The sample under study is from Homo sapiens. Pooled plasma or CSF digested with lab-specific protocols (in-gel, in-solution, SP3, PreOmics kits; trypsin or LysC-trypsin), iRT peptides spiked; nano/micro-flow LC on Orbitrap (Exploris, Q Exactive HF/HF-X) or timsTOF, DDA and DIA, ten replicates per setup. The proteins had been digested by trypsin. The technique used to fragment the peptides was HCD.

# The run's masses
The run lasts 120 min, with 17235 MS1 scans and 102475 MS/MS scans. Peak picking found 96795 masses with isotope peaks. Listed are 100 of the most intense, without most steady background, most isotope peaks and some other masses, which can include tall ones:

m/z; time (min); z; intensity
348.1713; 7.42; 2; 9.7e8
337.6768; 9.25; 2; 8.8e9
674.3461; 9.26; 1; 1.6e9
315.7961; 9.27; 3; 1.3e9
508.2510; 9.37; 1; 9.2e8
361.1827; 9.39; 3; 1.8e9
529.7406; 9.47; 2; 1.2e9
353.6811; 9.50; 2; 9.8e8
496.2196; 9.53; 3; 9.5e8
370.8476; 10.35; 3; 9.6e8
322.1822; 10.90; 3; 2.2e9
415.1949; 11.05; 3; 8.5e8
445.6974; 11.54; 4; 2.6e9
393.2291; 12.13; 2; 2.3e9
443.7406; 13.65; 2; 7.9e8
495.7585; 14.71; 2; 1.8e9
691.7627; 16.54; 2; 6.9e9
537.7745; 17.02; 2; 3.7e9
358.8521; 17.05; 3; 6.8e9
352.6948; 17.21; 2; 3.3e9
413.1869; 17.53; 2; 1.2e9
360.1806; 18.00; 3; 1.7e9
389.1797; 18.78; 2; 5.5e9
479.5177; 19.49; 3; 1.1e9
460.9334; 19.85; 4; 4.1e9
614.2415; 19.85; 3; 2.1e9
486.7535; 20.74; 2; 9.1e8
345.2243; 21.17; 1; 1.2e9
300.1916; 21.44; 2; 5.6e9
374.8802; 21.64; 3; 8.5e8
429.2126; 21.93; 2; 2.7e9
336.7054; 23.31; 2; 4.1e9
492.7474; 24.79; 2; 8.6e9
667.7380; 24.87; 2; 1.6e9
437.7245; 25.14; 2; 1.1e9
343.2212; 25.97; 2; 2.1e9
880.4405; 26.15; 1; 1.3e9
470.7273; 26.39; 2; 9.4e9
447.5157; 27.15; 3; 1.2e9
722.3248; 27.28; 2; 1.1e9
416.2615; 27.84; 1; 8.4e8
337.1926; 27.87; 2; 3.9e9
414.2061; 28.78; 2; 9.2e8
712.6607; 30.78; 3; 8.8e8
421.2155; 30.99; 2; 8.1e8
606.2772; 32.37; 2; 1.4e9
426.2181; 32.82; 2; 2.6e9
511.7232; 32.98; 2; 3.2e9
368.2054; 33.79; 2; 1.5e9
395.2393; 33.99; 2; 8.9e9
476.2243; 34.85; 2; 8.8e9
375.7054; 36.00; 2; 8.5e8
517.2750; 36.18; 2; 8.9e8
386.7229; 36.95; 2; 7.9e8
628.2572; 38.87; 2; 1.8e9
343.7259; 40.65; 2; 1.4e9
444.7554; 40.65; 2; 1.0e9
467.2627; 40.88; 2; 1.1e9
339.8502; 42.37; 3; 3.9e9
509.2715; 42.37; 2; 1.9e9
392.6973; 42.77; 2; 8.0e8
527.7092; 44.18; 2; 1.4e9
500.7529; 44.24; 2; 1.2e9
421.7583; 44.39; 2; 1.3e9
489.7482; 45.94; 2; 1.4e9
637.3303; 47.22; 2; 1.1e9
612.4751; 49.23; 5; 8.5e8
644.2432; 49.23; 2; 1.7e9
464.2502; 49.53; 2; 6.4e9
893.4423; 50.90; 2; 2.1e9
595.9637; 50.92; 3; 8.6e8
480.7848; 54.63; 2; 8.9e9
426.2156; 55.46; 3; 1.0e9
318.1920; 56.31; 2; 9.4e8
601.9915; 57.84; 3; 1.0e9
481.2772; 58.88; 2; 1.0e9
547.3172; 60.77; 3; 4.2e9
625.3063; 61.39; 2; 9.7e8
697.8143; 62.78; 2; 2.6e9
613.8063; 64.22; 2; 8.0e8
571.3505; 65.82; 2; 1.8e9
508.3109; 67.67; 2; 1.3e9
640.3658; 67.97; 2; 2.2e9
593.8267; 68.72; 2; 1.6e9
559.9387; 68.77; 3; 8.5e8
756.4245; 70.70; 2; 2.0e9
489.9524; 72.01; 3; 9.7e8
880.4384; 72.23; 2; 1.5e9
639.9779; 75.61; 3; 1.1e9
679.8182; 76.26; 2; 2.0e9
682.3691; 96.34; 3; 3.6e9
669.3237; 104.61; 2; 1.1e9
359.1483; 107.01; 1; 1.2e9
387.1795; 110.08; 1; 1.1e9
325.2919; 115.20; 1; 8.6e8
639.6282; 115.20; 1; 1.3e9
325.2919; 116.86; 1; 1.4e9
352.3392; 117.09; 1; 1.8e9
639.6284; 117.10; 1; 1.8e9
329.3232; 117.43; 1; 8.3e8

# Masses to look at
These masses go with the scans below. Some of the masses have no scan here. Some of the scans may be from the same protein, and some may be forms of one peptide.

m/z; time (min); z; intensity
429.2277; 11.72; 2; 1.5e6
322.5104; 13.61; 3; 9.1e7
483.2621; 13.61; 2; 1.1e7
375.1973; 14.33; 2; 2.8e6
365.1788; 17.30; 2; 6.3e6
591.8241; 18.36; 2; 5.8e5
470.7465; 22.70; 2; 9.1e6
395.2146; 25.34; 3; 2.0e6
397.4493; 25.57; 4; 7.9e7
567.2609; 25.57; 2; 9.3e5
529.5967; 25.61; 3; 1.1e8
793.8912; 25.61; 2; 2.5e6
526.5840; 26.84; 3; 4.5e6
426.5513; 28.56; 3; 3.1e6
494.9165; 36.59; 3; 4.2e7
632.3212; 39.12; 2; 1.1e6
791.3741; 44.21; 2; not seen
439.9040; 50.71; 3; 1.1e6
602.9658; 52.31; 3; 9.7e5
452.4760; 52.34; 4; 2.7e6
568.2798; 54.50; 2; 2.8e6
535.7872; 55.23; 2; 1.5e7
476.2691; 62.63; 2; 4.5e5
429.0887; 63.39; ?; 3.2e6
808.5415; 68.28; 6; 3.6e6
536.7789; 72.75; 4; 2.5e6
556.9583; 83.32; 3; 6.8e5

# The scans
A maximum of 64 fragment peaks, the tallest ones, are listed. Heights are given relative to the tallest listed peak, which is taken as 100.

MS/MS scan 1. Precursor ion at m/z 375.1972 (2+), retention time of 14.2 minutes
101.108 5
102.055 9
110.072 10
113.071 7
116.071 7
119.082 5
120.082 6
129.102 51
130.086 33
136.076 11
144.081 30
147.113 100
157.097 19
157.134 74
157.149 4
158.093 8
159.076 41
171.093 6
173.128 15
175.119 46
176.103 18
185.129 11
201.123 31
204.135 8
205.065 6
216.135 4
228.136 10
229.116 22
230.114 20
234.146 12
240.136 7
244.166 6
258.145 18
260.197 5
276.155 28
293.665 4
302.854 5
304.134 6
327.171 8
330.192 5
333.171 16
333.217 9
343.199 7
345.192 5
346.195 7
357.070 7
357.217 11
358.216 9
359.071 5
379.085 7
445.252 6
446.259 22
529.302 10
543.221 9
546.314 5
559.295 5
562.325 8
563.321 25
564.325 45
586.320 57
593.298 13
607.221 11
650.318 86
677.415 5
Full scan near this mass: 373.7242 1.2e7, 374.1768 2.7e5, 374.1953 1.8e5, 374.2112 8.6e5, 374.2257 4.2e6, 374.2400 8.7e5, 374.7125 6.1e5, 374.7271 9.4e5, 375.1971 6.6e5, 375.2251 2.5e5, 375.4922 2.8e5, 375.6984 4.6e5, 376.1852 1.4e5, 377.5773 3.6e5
Ion assignments: K immonium at 101.108; E immonium at 102.055; a2 at 129.102; y1-NH3 at 130.086; y1 at 147.113; b2 at 157.097; b3-CH4SO at 240.136; y2-H2O at 258.145; y2 at 276.155; b3 at 304.134; prec-CH4SO(2+) at 343.199; y4 at 446.259; y6-CH4SO at 586.320; y5 at 593.298; y6 at 650.318
Candidate: VGM(ox)LGEK
Estimated probability: 0.99
Source protein: UPF0764 protein C16orf89 (C16orf89, Q6UX73)

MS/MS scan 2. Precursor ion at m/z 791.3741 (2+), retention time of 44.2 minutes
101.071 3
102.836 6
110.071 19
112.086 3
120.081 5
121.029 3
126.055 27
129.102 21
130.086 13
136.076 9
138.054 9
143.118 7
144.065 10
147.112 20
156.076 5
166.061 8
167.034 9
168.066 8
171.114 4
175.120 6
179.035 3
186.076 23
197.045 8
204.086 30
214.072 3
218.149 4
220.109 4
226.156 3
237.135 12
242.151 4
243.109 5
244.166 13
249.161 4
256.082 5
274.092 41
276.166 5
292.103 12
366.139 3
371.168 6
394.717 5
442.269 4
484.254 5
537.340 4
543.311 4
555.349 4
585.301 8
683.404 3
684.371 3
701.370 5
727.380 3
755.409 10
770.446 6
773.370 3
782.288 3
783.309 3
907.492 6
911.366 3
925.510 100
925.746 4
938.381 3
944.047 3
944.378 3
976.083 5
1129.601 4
Ion assignments: Q immonium at 101.071; H immonium at 110.071; ox HexNAc fragment at 138.054; a2 at 143.118; ox HexNAc fragment at 144.065; y1 at 156.076; ox HexNAc-2H2O at 168.066; b2 at 171.114; ox HexNAc-H2O at 186.076; ox HexNAc at 204.086; b3 at 242.151; y2 at 243.109; ox NeuAc-H2O at 274.092; ox NeuAc at 292.103; ox HexHexNAc at 366.139; y3 at 371.168; b5 at 442.269; y4 at 484.254; b6-H2O at 537.340; b6 at 555.349; y5 at 585.301; b7 at 683.404; y6 at 684.371; y7 at 755.409; b8 at 770.446; Y0 at 925.510
Candidate: AVAVTLQSH and O-linked sugar of composition HexNAc1Hex1NeuAc1 (+656.228 Da), position not fixed by the fragments
Estimated probability: 0.90
Source protein: Protein YIPF3 (YIPF3, Q9GZM5)

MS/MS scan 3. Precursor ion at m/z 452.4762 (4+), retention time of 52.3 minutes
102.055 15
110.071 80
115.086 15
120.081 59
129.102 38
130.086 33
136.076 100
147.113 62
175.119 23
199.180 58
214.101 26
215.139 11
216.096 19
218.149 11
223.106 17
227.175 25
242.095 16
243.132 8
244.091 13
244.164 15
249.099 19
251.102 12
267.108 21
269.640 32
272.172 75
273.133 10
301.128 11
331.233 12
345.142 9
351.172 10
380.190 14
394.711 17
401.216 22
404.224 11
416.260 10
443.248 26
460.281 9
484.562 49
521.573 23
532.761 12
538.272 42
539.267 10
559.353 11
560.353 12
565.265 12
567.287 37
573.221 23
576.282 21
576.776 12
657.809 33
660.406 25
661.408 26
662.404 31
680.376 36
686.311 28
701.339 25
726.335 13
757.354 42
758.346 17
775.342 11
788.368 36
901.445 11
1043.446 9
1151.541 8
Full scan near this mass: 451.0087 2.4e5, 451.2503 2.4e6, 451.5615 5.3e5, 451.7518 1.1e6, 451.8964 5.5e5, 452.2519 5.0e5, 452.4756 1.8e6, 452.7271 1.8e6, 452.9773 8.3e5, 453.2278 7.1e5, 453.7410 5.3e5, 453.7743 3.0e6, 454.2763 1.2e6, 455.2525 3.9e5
Ion assignments: E immonium at 102.055; H immonium at 110.071; Y immonium at 136.076; y1 at 175.119; a2 at 199.180; int(LE-CO) at 215.139; int(YS-CO) at 223.106; b2 at 227.175; int(LE) at 243.132; int(EH-H2O) at 249.099; int(YS) at 251.102; int(EH) at 267.108; y4(2+) at 269.640; y2 at 272.172; int(HY-CO) at 273.133; int(HY) at 301.128; y5(2+) at 351.172; int(LEH) at 380.190; y3 at 401.216; y11(3+) at 484.562; y8(2+) at 532.761; y4 at 538.272; y13(3+) at 565.265; y9(2+) at 576.282; y10(2+) at 657.809; y5 at 701.339; y11(2+) at 726.335; y6 at 788.368; y7 at 901.445; y9 at 1151.541
Candidate: LLEHYSYLSYHEPR
Estimated probability: 0.99
Source protein: Reelin (RELN, P78509)

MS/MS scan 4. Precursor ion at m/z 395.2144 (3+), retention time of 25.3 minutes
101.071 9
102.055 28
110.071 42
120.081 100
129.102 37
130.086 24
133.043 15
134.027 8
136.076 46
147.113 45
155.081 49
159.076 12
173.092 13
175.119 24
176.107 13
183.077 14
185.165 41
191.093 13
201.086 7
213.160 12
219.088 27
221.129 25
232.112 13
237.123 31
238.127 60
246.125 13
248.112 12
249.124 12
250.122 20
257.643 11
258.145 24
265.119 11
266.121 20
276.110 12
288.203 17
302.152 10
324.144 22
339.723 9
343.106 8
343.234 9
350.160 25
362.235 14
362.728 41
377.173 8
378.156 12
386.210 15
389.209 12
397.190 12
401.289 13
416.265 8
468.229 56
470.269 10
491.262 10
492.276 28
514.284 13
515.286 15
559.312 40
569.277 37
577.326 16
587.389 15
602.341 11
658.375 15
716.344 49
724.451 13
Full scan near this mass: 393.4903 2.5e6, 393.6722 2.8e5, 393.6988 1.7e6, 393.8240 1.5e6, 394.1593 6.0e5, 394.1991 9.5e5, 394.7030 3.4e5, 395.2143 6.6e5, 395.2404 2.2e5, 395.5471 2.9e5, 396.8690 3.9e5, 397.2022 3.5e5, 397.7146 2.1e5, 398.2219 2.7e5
Ion assignments: a1 at 102.055; H immonium at 110.071; C(cam) immonium at 133.043; a2 at 173.092; y1 at 175.119; b2-H2O at 183.077; b2 at 201.086; y2 at 288.203; b3-H2O at 343.106; y5(2+) at 362.728; prec-H2O(3+) at 389.209; y3 at 401.289; y7(2+) at 492.276; y4 at 587.389; y5 at 724.451
Candidate: EAC(cam)VHK(cm)ILR
Estimated probability: 0.75
Lower-ranked matches: something unlisted, probability 0.25
Source protein: Serotransferrin (TF, P02787), if the peptide is right

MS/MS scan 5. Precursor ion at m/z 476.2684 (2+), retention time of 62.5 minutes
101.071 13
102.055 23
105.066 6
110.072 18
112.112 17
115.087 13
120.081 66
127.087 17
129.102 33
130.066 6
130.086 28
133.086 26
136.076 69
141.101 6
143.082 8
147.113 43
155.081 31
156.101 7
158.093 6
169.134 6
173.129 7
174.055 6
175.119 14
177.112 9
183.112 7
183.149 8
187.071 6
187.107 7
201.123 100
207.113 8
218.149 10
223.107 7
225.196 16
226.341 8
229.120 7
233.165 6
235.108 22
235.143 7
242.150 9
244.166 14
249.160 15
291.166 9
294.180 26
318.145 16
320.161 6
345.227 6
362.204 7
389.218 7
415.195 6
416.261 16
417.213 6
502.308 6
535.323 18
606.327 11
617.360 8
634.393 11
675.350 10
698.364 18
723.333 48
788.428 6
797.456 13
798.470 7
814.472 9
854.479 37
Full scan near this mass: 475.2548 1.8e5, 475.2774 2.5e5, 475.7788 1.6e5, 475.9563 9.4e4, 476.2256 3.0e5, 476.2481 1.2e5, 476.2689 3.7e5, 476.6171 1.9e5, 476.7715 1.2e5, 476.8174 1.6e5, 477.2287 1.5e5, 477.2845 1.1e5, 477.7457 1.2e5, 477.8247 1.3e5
Ion assignments: Q immonium at 101.071; F immonium at 120.081; a2 at 127.087; y1-H2O at 129.102; y1-NH3 at 130.086; Y immonium at 136.076; y1 at 147.113; b2 at 155.081; y2 at 294.180; b3 at 318.145; int(GYV) at 320.161; a4 at 389.218; b4 at 417.213; y4 at 535.323; y5-NH3 at 617.360; y5 at 634.393; y6 at 797.456; y7 at 854.479
Candidate: PGYVLQFK
Estimated probability: 0.99
Source protein: Reelin (RELN, P78509)

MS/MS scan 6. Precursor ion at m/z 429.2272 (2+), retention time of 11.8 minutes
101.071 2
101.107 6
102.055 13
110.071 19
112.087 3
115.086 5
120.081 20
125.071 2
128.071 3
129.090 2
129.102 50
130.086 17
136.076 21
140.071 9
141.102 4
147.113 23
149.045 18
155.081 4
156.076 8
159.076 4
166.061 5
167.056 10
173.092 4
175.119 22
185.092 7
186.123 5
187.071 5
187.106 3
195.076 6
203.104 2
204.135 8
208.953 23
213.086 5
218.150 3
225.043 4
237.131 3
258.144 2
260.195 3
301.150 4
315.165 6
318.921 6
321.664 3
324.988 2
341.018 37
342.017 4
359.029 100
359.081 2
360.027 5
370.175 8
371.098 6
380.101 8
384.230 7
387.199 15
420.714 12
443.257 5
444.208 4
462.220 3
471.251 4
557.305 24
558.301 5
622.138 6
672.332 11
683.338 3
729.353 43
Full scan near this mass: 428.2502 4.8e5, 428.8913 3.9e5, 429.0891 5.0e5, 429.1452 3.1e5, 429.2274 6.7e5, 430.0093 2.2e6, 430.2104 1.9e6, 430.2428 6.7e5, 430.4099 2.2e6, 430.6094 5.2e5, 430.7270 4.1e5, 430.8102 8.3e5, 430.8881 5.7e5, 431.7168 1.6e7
Ion assignments: a1 at 101.107; R-NH3 immonium at 112.087; y1 at 175.119; b2 at 186.123; b3 at 301.150; y3-NH3 at 370.175; y3 at 387.199; prec-NH3(2+) at 420.714; y5 at 557.305; y6 at 672.332; b7 at 683.338; y7 at 729.353
Candidate: KGDGIPDR
Estimated probability: 0.98
Source protein: Immunoglobulin lambda variable 4-69 (IGLV4-69, A0A075B6H9) (or a close relative)

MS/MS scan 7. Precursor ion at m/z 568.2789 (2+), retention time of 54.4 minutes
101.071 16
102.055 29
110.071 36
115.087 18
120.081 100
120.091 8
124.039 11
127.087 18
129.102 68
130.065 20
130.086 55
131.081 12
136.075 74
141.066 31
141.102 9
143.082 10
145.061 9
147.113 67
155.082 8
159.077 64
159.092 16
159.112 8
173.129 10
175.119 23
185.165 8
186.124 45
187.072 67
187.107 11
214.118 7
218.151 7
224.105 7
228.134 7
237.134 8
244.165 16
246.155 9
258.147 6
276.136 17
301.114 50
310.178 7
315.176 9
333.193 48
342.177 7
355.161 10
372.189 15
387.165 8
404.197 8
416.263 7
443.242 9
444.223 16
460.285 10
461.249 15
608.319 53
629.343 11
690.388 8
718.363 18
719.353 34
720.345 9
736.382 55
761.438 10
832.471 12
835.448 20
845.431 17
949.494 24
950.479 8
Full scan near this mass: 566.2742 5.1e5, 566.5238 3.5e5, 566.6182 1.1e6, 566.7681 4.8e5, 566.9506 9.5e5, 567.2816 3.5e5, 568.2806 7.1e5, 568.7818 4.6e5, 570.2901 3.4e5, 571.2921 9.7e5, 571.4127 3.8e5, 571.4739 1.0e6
Ion assignments: Q immonium at 101.071; E immonium at 102.055; F immonium at 120.081; y1-H2O at 129.102; y1-NH3 at 130.086; y1 at 147.113; a2 at 159.077; W immonium at 159.092; int(NV-CO) at 186.124; b2 at 187.072; int(NV) at 214.118; int(VQ) at 228.134; int(QF) at 276.136; b3 at 301.114; y2 at 333.193; int(NVQ) at 342.177; y3-H2O at 443.242; y3-NH3 at 444.223; y3 at 461.249; y4 at 608.319; y5-NH3 at 719.353; y5 at 736.382; y6 at 835.448; y7 at 949.494
Candidate: GENVQFQWK
Estimated probability: 0.99
Source protein: Reelin (RELN, P78509)

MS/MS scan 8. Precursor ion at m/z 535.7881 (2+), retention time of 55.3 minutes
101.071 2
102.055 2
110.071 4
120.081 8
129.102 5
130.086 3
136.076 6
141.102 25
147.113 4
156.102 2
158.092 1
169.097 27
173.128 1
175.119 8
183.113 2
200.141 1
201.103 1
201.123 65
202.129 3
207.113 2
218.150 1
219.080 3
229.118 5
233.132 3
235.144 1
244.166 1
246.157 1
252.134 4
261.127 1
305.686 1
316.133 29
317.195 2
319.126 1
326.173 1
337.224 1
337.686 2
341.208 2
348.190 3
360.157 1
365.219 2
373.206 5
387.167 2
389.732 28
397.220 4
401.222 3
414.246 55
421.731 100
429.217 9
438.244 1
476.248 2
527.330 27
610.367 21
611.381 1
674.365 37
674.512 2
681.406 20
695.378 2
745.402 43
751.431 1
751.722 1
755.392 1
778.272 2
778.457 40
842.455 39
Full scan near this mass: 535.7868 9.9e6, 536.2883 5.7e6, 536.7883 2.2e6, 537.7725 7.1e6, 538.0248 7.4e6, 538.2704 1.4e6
Ion assignments: int(PA-CO) at 141.102; y1-NH3 at 158.092; int(PA) at 169.097; y1 at 175.119; a2 at 201.123; int(AM(ox)) at 219.080; b2 at 229.118; int(M(ox)L-CO) at 233.132; y2 at 246.157; int(M(ox)L) at 261.127; y6-CH4SO(2+) at 305.686; int(PAM(ox)) at 316.133; y3 at 317.195; b3 at 326.173; y6(2+) at 337.686; y7-CH4SO(2+) at 341.208; y7(2+) at 373.206; y8-CH4SO(2+) at 389.732; y4-NH3 at 397.220; y4 at 414.246; y8(2+) at 421.731; int(IPAM(ox)) at 429.217; y5 at 527.330; y6-CH4SO at 610.367; y6 at 674.365; y7-CH4SO at 681.406; y7 at 745.402; y8-CH4SO at 778.457; y8 at 842.455
Candidate: DIPAM(ox)LPAAR
Estimated probability: 0.99
Source protein: Protein YIPF3 (YIPF3, Q9GZM5)

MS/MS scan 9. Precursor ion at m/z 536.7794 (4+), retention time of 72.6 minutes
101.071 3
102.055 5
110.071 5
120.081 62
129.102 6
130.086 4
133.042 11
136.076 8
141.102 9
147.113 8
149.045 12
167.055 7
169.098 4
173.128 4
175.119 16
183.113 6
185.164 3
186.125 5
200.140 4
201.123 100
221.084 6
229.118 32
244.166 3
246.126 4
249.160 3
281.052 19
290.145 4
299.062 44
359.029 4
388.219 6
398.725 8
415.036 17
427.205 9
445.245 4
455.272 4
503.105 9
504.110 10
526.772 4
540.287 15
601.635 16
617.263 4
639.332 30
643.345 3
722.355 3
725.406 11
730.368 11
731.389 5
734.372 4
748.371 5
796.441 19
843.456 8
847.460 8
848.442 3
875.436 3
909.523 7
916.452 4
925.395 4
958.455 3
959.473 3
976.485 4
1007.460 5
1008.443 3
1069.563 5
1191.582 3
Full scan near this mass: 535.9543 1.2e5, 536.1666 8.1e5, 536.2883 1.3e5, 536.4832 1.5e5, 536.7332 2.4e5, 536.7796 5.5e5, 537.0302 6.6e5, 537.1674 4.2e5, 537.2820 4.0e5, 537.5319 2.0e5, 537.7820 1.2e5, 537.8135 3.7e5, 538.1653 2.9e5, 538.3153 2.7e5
Ion assignments: H immonium at 110.071; F immonium at 120.081; C(cam) immonium at 133.042; y1 at 175.119; a2 at 201.123; b2 at 229.118; y2 at 290.145; y6(2+) at 398.725; y3 at 427.205; y7(2+) at 455.272; y8-NH3(2+) at 526.772; y4 at 540.287; y14(3+) at 601.635; y15(3+) at 639.332; y5 at 725.406; y6 at 796.441; b7 at 875.436; y7 at 909.523; b8-H2O at 958.455; b8 at 976.485; y8 at 1069.563
Candidate: DLLFRDDTVC(cam)LAK(cam)LHDR
Estimated probability: 0.90
Source protein: Serotransferrin (TF, P02787)

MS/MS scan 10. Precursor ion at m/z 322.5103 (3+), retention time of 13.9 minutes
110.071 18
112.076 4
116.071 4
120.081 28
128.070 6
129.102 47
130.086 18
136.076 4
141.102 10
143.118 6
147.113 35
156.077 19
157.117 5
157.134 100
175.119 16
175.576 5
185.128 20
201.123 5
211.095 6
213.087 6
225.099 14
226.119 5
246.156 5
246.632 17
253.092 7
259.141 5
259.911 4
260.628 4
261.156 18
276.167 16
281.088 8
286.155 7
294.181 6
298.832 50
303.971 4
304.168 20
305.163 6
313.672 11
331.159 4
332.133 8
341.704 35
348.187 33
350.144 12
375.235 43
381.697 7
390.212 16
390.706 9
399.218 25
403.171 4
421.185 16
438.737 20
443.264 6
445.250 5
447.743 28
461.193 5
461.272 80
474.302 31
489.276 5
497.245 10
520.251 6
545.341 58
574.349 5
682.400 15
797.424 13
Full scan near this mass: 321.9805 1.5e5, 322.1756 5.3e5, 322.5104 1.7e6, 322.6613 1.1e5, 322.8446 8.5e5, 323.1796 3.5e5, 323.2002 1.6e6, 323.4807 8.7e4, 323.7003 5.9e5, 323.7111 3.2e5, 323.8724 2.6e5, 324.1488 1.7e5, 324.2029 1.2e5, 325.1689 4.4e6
Ion assignments: H immonium at 110.071; a2 at 141.102; y1 at 175.119; b4(2+) at 211.095; y2-NH3 at 259.141; y2 at 276.167; y8(3+) at 298.832; y6(2+) at 341.704; int(PN(deam)H) at 350.144; y3 at 375.235; y7-H2O(2+) at 390.212; y7-NH3(2+) at 390.706; y7(2+) at 399.218; b4-H2O at 403.171; b4 at 421.185; y8-H2O(2+) at 438.737; y8(2+) at 447.743; y4 at 474.302; int(PN(deam)HAV) at 520.251; y5 at 545.341; y6 at 682.400; y7 at 797.424
Candidate: APN(deam)HAVVTR
Estimated probability: 0.99
Source protein: Serotransferrin (TF, P02787)

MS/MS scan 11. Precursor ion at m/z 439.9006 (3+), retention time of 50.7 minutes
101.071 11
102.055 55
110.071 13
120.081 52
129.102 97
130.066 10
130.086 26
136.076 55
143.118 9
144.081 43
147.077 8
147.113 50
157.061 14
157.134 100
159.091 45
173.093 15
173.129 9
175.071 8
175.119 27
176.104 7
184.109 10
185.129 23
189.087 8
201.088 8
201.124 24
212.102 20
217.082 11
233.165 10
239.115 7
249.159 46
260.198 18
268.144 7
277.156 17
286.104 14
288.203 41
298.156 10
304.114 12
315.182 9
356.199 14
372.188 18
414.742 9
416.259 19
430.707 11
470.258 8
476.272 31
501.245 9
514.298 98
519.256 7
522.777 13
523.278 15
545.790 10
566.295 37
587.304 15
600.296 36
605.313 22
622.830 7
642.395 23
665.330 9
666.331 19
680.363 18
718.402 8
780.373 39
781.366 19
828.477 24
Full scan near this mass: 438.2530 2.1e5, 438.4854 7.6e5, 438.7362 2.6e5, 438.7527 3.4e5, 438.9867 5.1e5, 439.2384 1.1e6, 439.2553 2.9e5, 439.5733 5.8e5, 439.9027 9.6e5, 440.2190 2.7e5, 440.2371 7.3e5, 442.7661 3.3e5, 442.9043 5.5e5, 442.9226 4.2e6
Ion assignments: E immonium at 102.055; y1-H2O at 129.102; y1-NH3 at 130.086; y1 at 147.113; y2 at 260.198; b3 at 372.188; y4 at 476.272; y5-H2O at 587.304; b5 at 600.296; y5 at 605.313; y6 at 718.402
Candidate: KNEIDLESELK
Estimated probability: 0.99
Source protein: Isoform 3 of Mannan-binding lectin serine protease 1 (MASP1, P48740-3)

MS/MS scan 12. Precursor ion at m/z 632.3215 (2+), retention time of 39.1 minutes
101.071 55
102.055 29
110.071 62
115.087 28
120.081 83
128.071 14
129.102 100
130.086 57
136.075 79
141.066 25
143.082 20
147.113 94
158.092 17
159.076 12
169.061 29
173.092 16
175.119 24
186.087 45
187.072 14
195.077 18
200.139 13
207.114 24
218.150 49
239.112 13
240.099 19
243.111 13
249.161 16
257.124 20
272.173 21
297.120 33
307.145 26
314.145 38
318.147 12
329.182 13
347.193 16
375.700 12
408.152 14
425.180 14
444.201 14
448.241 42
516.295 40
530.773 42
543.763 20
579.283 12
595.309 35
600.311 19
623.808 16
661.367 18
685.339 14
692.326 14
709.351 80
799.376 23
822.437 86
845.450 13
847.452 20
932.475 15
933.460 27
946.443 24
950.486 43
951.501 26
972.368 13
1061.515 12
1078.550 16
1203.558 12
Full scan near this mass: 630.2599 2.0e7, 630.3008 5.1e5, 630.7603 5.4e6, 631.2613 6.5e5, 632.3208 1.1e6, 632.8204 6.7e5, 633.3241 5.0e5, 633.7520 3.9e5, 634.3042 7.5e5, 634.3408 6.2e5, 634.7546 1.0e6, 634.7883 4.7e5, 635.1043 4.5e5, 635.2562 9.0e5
Ion assignments: Q immonium at 101.071; E immonium at 102.055; F immonium at 120.081; y1-H2O at 129.102; y1-NH3 at 130.086; y1 at 147.113; a2 at 158.092; b2-NH3 at 169.061; b2 at 186.087; y2-H2O at 200.139; y2 at 218.150; int(NQ) at 243.111; int(QQ) at 257.124; b3-NH3 at 297.120; b3 at 314.145; y3-H2O at 329.182; y3 at 347.193; b4-NH3 at 425.180; y4 at 448.241; y9-H2O(2+) at 530.773; y5 at 595.309; prec-NH3(2+) at 623.808; y6-NH3 at 692.326; y6 at 709.351; b7-NH3 at 799.376; y7 at 822.437; y8-NH3 at 933.460; y8 at 950.486; y9 at 1078.550
Candidate: ANQQLNFTEAK
Estimated probability: 0.99
Source protein: Lymphatic vessel endothelial hyaluronic acid receptor 1 (LYVE1, Q9Y5Y7)

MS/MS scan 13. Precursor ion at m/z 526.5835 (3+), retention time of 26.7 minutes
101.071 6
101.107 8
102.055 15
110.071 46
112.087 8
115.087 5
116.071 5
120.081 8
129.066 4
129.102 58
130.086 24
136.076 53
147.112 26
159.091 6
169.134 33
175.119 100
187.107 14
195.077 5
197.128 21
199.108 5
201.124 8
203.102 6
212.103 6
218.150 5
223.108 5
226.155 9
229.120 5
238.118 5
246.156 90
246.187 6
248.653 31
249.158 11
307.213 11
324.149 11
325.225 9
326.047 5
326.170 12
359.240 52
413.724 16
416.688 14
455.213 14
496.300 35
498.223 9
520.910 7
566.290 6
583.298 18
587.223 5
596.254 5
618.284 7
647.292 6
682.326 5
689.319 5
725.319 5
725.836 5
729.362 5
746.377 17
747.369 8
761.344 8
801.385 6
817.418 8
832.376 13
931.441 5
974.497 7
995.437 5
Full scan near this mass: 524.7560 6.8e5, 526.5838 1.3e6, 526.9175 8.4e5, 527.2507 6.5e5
Ion assignments: a1 at 101.107; E immonium at 102.055; H immonium at 110.071; R-NH3 immonium at 112.087; Y immonium at 136.076; int(PV-CO) at 169.134; y1 at 175.119; int(PV) at 197.128; int(VE-CO) at 201.124; b2 at 226.155; int(VE) at 229.120; y2 at 246.156; y4(2+) at 248.653; b3-H2O at 307.213; y5(2+) at 324.149; b3 at 325.225; int(PVE) at 326.170; y3 at 359.240; y7(2+) at 416.688; int(PVEE) at 455.213; y4 at 496.300; y8(2+) at 498.223; prec-NH3(3+) at 520.910; b5-NH3 at 566.290; b5 at 583.298; y5 at 647.292; int(PVEEYA) at 689.319; y12(2+) at 725.319; b6 at 746.377; y6 at 761.344; b7 at 817.418; y7 at 832.376; b8 at 931.441; y8 at 995.437
Candidate: KPVEEYANC(triox)HLAR
Estimated probability: 0.90
Source protein: Serotransferrin (TF, P02787)

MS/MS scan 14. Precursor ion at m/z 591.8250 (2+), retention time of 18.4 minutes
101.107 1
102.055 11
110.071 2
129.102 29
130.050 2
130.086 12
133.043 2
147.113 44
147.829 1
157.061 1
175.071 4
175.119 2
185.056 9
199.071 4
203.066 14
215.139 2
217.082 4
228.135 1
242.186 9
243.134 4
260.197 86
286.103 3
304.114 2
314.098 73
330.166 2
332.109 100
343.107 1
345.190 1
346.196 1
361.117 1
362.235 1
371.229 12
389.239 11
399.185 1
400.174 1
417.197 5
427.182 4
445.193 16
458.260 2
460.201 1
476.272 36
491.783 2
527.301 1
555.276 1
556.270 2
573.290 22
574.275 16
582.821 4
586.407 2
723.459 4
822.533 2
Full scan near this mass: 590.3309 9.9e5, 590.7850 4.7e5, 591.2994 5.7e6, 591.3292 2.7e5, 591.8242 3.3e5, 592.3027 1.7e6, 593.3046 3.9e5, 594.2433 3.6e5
Ion assignments: a1 at 102.055; H immonium at 110.071; C(cam) immonium at 133.043; y1 at 175.119; b3-H2O at 343.107; b3 at 361.117; y5(2+) at 362.235; y7(2+) at 491.783; y8(2+) at 527.301; prec-H2O(2+) at 582.821; y4 at 586.407; y5 at 723.459; y6 at 822.533
Candidate: EAC(cam)VHK(cam)ILR
Estimated probability: 0.35
Lower-ranked matches: something unlisted, probability 0.65
Source protein: Serotransferrin (TF, P02787), if the peptide is right

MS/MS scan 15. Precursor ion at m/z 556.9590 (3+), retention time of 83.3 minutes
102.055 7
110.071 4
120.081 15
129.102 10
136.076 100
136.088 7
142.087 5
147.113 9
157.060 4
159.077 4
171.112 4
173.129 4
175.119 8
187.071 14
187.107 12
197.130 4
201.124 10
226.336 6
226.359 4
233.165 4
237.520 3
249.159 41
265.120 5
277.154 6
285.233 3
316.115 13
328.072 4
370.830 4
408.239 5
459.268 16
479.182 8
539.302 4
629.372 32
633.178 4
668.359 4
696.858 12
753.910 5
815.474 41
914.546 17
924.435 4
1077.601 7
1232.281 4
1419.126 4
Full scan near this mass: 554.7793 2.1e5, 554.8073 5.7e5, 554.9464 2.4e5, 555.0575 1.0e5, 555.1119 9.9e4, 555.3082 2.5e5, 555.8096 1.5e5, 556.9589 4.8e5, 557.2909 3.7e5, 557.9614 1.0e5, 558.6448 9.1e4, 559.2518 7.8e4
Ion assignments: E immonium at 102.055; Y immonium at 136.076; int(GE-CO) at 159.077; int(LG) at 171.112; y1 at 175.119; int(GE) at 187.071; a2 at 249.159; b2 at 277.154; int(GEE) at 316.115; y7(2+) at 408.239; y4 at 459.268; y9(2+) at 539.302; y6 at 629.372; y12(2+) at 696.858; y7 at 815.474; y8 at 914.546; y9 at 1077.601
Candidate: YLGEEYVK(cm)AVGNLR
Estimated probability: 0.75
Lower-ranked matches: something unlisted, probability 0.25
Source protein: Serotransferrin (TF, P02787), if the peptide is right

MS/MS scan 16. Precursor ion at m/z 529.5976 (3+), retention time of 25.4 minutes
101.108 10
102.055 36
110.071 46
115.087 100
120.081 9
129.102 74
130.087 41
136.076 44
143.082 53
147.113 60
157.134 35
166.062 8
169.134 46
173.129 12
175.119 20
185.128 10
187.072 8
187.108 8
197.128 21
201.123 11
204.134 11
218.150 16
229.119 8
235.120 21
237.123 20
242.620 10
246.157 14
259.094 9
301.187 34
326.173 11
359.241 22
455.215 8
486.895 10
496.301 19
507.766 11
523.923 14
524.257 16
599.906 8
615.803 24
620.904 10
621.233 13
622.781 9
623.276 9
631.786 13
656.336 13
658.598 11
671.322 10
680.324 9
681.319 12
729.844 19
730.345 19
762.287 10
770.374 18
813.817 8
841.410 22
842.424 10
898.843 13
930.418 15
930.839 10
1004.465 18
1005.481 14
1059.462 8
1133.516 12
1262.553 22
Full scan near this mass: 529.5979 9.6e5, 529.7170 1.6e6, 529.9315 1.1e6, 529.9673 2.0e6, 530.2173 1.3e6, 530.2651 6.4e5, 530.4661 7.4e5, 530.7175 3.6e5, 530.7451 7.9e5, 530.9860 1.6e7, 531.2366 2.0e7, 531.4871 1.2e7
Against scan 13, the neutral mass is about 9.04 Da heavier. Recurring here: scan 13's y1, y2, y3 and y4. Shifted by that mass, divided by the ion's charge: scan 13's y5 to 656.336, y6 to 770.374, y7 to 841.410, y8 to 1004.465, y12(2+) to 729.844.
Ion assignments: a1 at 101.108; E immonium at 102.055; H immonium at 110.071; Y immonium at 136.076; y1 at 175.119; y2 at 246.157; int(PVE) at 326.173; y3 at 359.241; int(PVEE) at 455.215; y12(3+) at 486.895; y4 at 496.301; prec-NH3(3+) at 523.923; prec-NH3(3+) iso1 at 524.257; y10-H2O(2+) at 622.781; y10-NH3(2+) at 623.276; y10(2+) at 631.786; y5 at 656.336; b11(2+) at 671.322; y11(2+) at 681.319; y12(2+) at 729.844; y12(2+) iso1 at 730.345; y6 at 770.374; y7 at 841.410; y8 at 1004.465; y9 at 1133.516; y10 at 1262.553
Candidate: KPVEEYANC(cam)HLAR
Estimated probability: 0.99
Source protein: Serotransferrin (TF, P02787)

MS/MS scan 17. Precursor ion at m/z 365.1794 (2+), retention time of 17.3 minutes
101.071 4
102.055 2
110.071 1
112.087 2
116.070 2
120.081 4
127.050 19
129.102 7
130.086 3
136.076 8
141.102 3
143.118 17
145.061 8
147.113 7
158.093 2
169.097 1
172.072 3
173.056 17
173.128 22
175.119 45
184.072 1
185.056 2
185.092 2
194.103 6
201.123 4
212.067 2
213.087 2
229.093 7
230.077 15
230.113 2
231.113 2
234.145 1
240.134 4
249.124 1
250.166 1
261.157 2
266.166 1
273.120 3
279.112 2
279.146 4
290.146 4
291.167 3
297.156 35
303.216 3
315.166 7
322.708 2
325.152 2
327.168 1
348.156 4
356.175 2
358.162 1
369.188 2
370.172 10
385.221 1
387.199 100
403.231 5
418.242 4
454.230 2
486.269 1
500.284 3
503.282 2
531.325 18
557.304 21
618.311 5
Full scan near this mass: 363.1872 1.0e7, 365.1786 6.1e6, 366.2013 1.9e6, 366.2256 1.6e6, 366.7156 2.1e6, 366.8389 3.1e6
Relative to scan 6, this peptide measures about 128.10 Da lighter. The peaks in common include that scan's y1, y3 and y5. Moved by the same mass: that scan's b3 to 173.056 (b2 here).
Ion assignments: R-NH3 immonium at 112.087; a2 at 145.061; y1-NH3 at 158.093; b2 at 173.056; y1 at 175.119; int(PD-CO) at 185.092; b3-H2O at 212.067; int(PD) at 213.087; b3 at 230.077; y2-NH3 at 273.120; y2 at 290.146; b4-H2O at 325.152; prec-H2O(2+) at 356.175; y3-H2O at 369.188; y3-NH3 at 370.172; y3 at 387.199; y4 at 500.284; y5 at 557.304
Candidate: GDGIPDR
Estimated probability: 0.95
Source protein: Immunoglobulin lambda variable 4-69 (IGLV4-69, A0A075B6H9) (or a close relative)

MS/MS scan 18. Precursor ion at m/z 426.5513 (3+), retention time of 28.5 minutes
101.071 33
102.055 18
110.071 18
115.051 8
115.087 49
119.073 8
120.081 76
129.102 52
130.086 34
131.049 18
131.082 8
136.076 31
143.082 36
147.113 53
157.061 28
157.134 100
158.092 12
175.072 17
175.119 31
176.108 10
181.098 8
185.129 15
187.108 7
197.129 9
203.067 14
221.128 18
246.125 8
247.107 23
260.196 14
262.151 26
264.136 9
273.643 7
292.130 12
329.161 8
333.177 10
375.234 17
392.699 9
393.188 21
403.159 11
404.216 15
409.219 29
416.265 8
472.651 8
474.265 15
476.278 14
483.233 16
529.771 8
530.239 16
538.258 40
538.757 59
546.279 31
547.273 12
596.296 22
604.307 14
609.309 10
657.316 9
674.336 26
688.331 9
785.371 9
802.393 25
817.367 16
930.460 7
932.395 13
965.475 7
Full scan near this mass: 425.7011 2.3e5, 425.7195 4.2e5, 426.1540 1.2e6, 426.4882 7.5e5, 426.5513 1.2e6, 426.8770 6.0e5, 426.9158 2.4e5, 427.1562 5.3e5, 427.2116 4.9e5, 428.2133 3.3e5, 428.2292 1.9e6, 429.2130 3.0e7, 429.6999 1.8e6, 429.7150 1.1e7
Ion assignments: Q immonium at 101.071; H immonium at 110.071; F immonium at 120.081; Y immonium at 136.076; a2 at 157.134; y1-NH3 at 158.092; y1 at 175.119; b2 at 185.129; y2 at 262.151; int(QY-CO) at 264.136; y4(2+) at 273.643; int(QY) at 292.130; y5-NH3(2+) at 329.161; y6-H2O(2+) at 392.699; y6-NH3(2+) at 393.188; y3 at 409.219; y7(2+) at 483.233; y8-H2O(2+) at 538.258; y4 at 546.279; b5 at 604.307; y5-NH3 at 657.316; y5 at 674.336; y6-NH3 at 785.371; y6 at 802.393
Candidate: AIQYQQHFSR
Estimated probability: 0.99
Source protein: UPF0764 protein C16orf89 (C16orf89, Q6UX73)

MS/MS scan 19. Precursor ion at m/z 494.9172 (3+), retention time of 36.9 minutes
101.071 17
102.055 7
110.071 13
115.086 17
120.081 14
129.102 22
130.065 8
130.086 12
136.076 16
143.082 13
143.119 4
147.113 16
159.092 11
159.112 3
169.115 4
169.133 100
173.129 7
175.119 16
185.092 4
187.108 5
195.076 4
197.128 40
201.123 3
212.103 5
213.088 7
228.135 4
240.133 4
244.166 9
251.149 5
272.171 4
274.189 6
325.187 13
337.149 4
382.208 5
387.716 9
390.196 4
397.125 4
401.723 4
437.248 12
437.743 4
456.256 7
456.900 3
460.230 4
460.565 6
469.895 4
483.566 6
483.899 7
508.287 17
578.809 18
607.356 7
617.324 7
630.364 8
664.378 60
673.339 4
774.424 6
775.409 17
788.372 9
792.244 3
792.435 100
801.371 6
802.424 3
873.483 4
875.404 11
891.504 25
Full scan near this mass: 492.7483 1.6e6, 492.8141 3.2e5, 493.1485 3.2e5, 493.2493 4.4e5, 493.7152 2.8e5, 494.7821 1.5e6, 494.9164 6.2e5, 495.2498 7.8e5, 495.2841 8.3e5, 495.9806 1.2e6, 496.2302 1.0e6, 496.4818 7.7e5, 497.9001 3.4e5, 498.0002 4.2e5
Ion assignments: E immonium at 102.055; y1-H2O at 129.102; y1-NH3 at 130.086; y1 at 147.113; W immonium at 159.092; b2-NH3 at 195.076; b2 at 212.103; y3 at 390.196; y6(2+) at 401.723; y7(2+) at 437.248; y11(3+) at 456.900; y9(2+) at 578.809; y5 at 617.324; y7 at 873.483
Candidate: NPDPWAK(cam)NLNEK
Estimated probability: 0.40
Lower-ranked matches: something unlisted, probability 0.60
Source protein: Serotransferrin (TF, P02787), if the peptide is right

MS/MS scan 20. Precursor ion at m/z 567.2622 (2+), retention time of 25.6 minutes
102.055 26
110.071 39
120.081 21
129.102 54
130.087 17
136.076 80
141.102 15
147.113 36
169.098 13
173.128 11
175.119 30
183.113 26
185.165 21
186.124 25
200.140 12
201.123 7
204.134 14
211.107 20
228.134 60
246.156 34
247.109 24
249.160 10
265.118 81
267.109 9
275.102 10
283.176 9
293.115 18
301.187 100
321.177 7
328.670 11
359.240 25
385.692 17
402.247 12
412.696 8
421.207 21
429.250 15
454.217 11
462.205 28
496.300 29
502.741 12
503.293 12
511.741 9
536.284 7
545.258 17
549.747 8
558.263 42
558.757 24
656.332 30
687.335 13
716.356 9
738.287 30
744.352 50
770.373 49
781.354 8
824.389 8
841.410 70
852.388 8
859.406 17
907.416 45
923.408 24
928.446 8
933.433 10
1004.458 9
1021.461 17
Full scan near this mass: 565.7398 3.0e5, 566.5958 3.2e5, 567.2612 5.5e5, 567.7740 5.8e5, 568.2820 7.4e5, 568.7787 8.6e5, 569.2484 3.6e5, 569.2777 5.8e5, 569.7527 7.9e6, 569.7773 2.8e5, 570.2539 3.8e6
Against scan 16, this peptide measures about 453.26 Da lighter. The peaks in common include scan 16's y1, y2, y3, y4, y5, y6, y7 and y8.
Ion assignments: a1 at 102.055; H immonium at 110.071; Y immonium at 136.076; y1 at 175.119; y2 at 246.156; a2 at 265.118; b2-H2O at 275.102; b2 at 293.115; y5(2+) at 328.670; y3 at 359.240; y6(2+) at 385.692; y7-NH3(2+) at 412.696; y7(2+) at 421.207; y4 at 496.300; y8(2+) at 502.741; prec-H2O(2+) at 558.263; prec-NH3(2+) at 558.757; y5 at 656.332; y6 at 770.373; y7-NH3 at 824.389; y7 at 841.410; y8 at 1004.458
Candidate: EYANC(cam)HLAR
Estimated probability: 0.99
Source protein: Serotransferrin (TF, P02787)

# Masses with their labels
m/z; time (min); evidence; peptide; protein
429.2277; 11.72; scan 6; KGDGIPDR; IGLV4-69 (or a close relative)
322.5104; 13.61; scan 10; APN(deam)HAVVTR; TF
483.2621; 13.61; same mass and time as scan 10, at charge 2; APN(deam)HAVVTR; TF
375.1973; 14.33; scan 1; VGM(ox)LGEK; C16orf89
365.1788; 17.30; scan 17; GDGIPDR; IGLV4-69 (or a close relative)
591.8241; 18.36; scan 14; EAC(cam)VHK(cam)ILR (only a guess); TF, if the peptide is right
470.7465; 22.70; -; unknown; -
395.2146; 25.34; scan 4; EAC(cam)VHK(cm)ILR (uncertain); TF, if the peptide is right
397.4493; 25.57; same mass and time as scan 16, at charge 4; KPVEEYANC(cam)HLAR; TF
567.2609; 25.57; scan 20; EYANC(cam)HLAR; TF
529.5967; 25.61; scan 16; KPVEEYANC(cam)HLAR; TF
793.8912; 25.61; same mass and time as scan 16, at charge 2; KPVEEYANC(cam)HLAR; TF
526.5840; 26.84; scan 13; KPVEEYANC(triox)HLAR; TF
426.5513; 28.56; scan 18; AIQYQQHFSR; C16orf89
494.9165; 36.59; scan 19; NPDPWAK(cam)NLNEK (only a guess); TF, if the peptide is right
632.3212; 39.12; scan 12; ANQQLNFTEAK; LYVE1
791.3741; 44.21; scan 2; AVAVTLQSH with O-linked sugar of composition HexNAc1Hex1NeuAc1 (+656.228 Da); the site is not settled; YIPF3
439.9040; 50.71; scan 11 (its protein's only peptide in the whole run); KNEIDLESELK; MASP1 (rests on one peptide)
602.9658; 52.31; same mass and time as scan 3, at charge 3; LLEHYSYLSYHEPR; RELN
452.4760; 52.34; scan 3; LLEHYSYLSYHEPR; RELN
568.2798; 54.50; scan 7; GENVQFQWK; RELN
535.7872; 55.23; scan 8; DIPAM(ox)LPAAR; YIPF3
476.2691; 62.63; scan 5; PGYVLQFK; RELN
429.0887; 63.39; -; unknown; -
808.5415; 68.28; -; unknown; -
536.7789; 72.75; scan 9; DLLFRDDTVC(cam)LAK(cam)LHDR; TF
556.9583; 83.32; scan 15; YLGEEYVK(cm)AVGNLR (uncertain); TF, if the peptide is right

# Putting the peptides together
- Scans 1 and 18: 2 peptides of UPF0764 protein C16orf89 (C16orf89, Q6UX73). These scans cover residues 92-98 and 299-308 of its 402 residues.
- Scans 2 and 8: 2 peptides of Protein YIPF3 (YIPF3, Q9GZM5). These scans cover residues 321-330 and 342-350 of its 350 residues.
- Scans 3, 5 and 7: 3 peptides of Reelin (RELN, P78509). These scans cover residues 321-329, 809-822 and 1297-1304 of its 3460 residues.
- Scans 6 and 17: 2 peptides of Immunoglobulin lambda variable 4-69 (IGLV4-69, A0A075B6H9). These scans cover residues 78-85 of its 119 residues. Each could also come from a close relative.
- Scans 9, 10, 13, 16 and 20: 4 peptides of Serotransferrin (TF, P02787). These scans cover residues 588-609 and 647-663 of its 698 residues. Scans 4, 14, 15 and 19 may belong here too.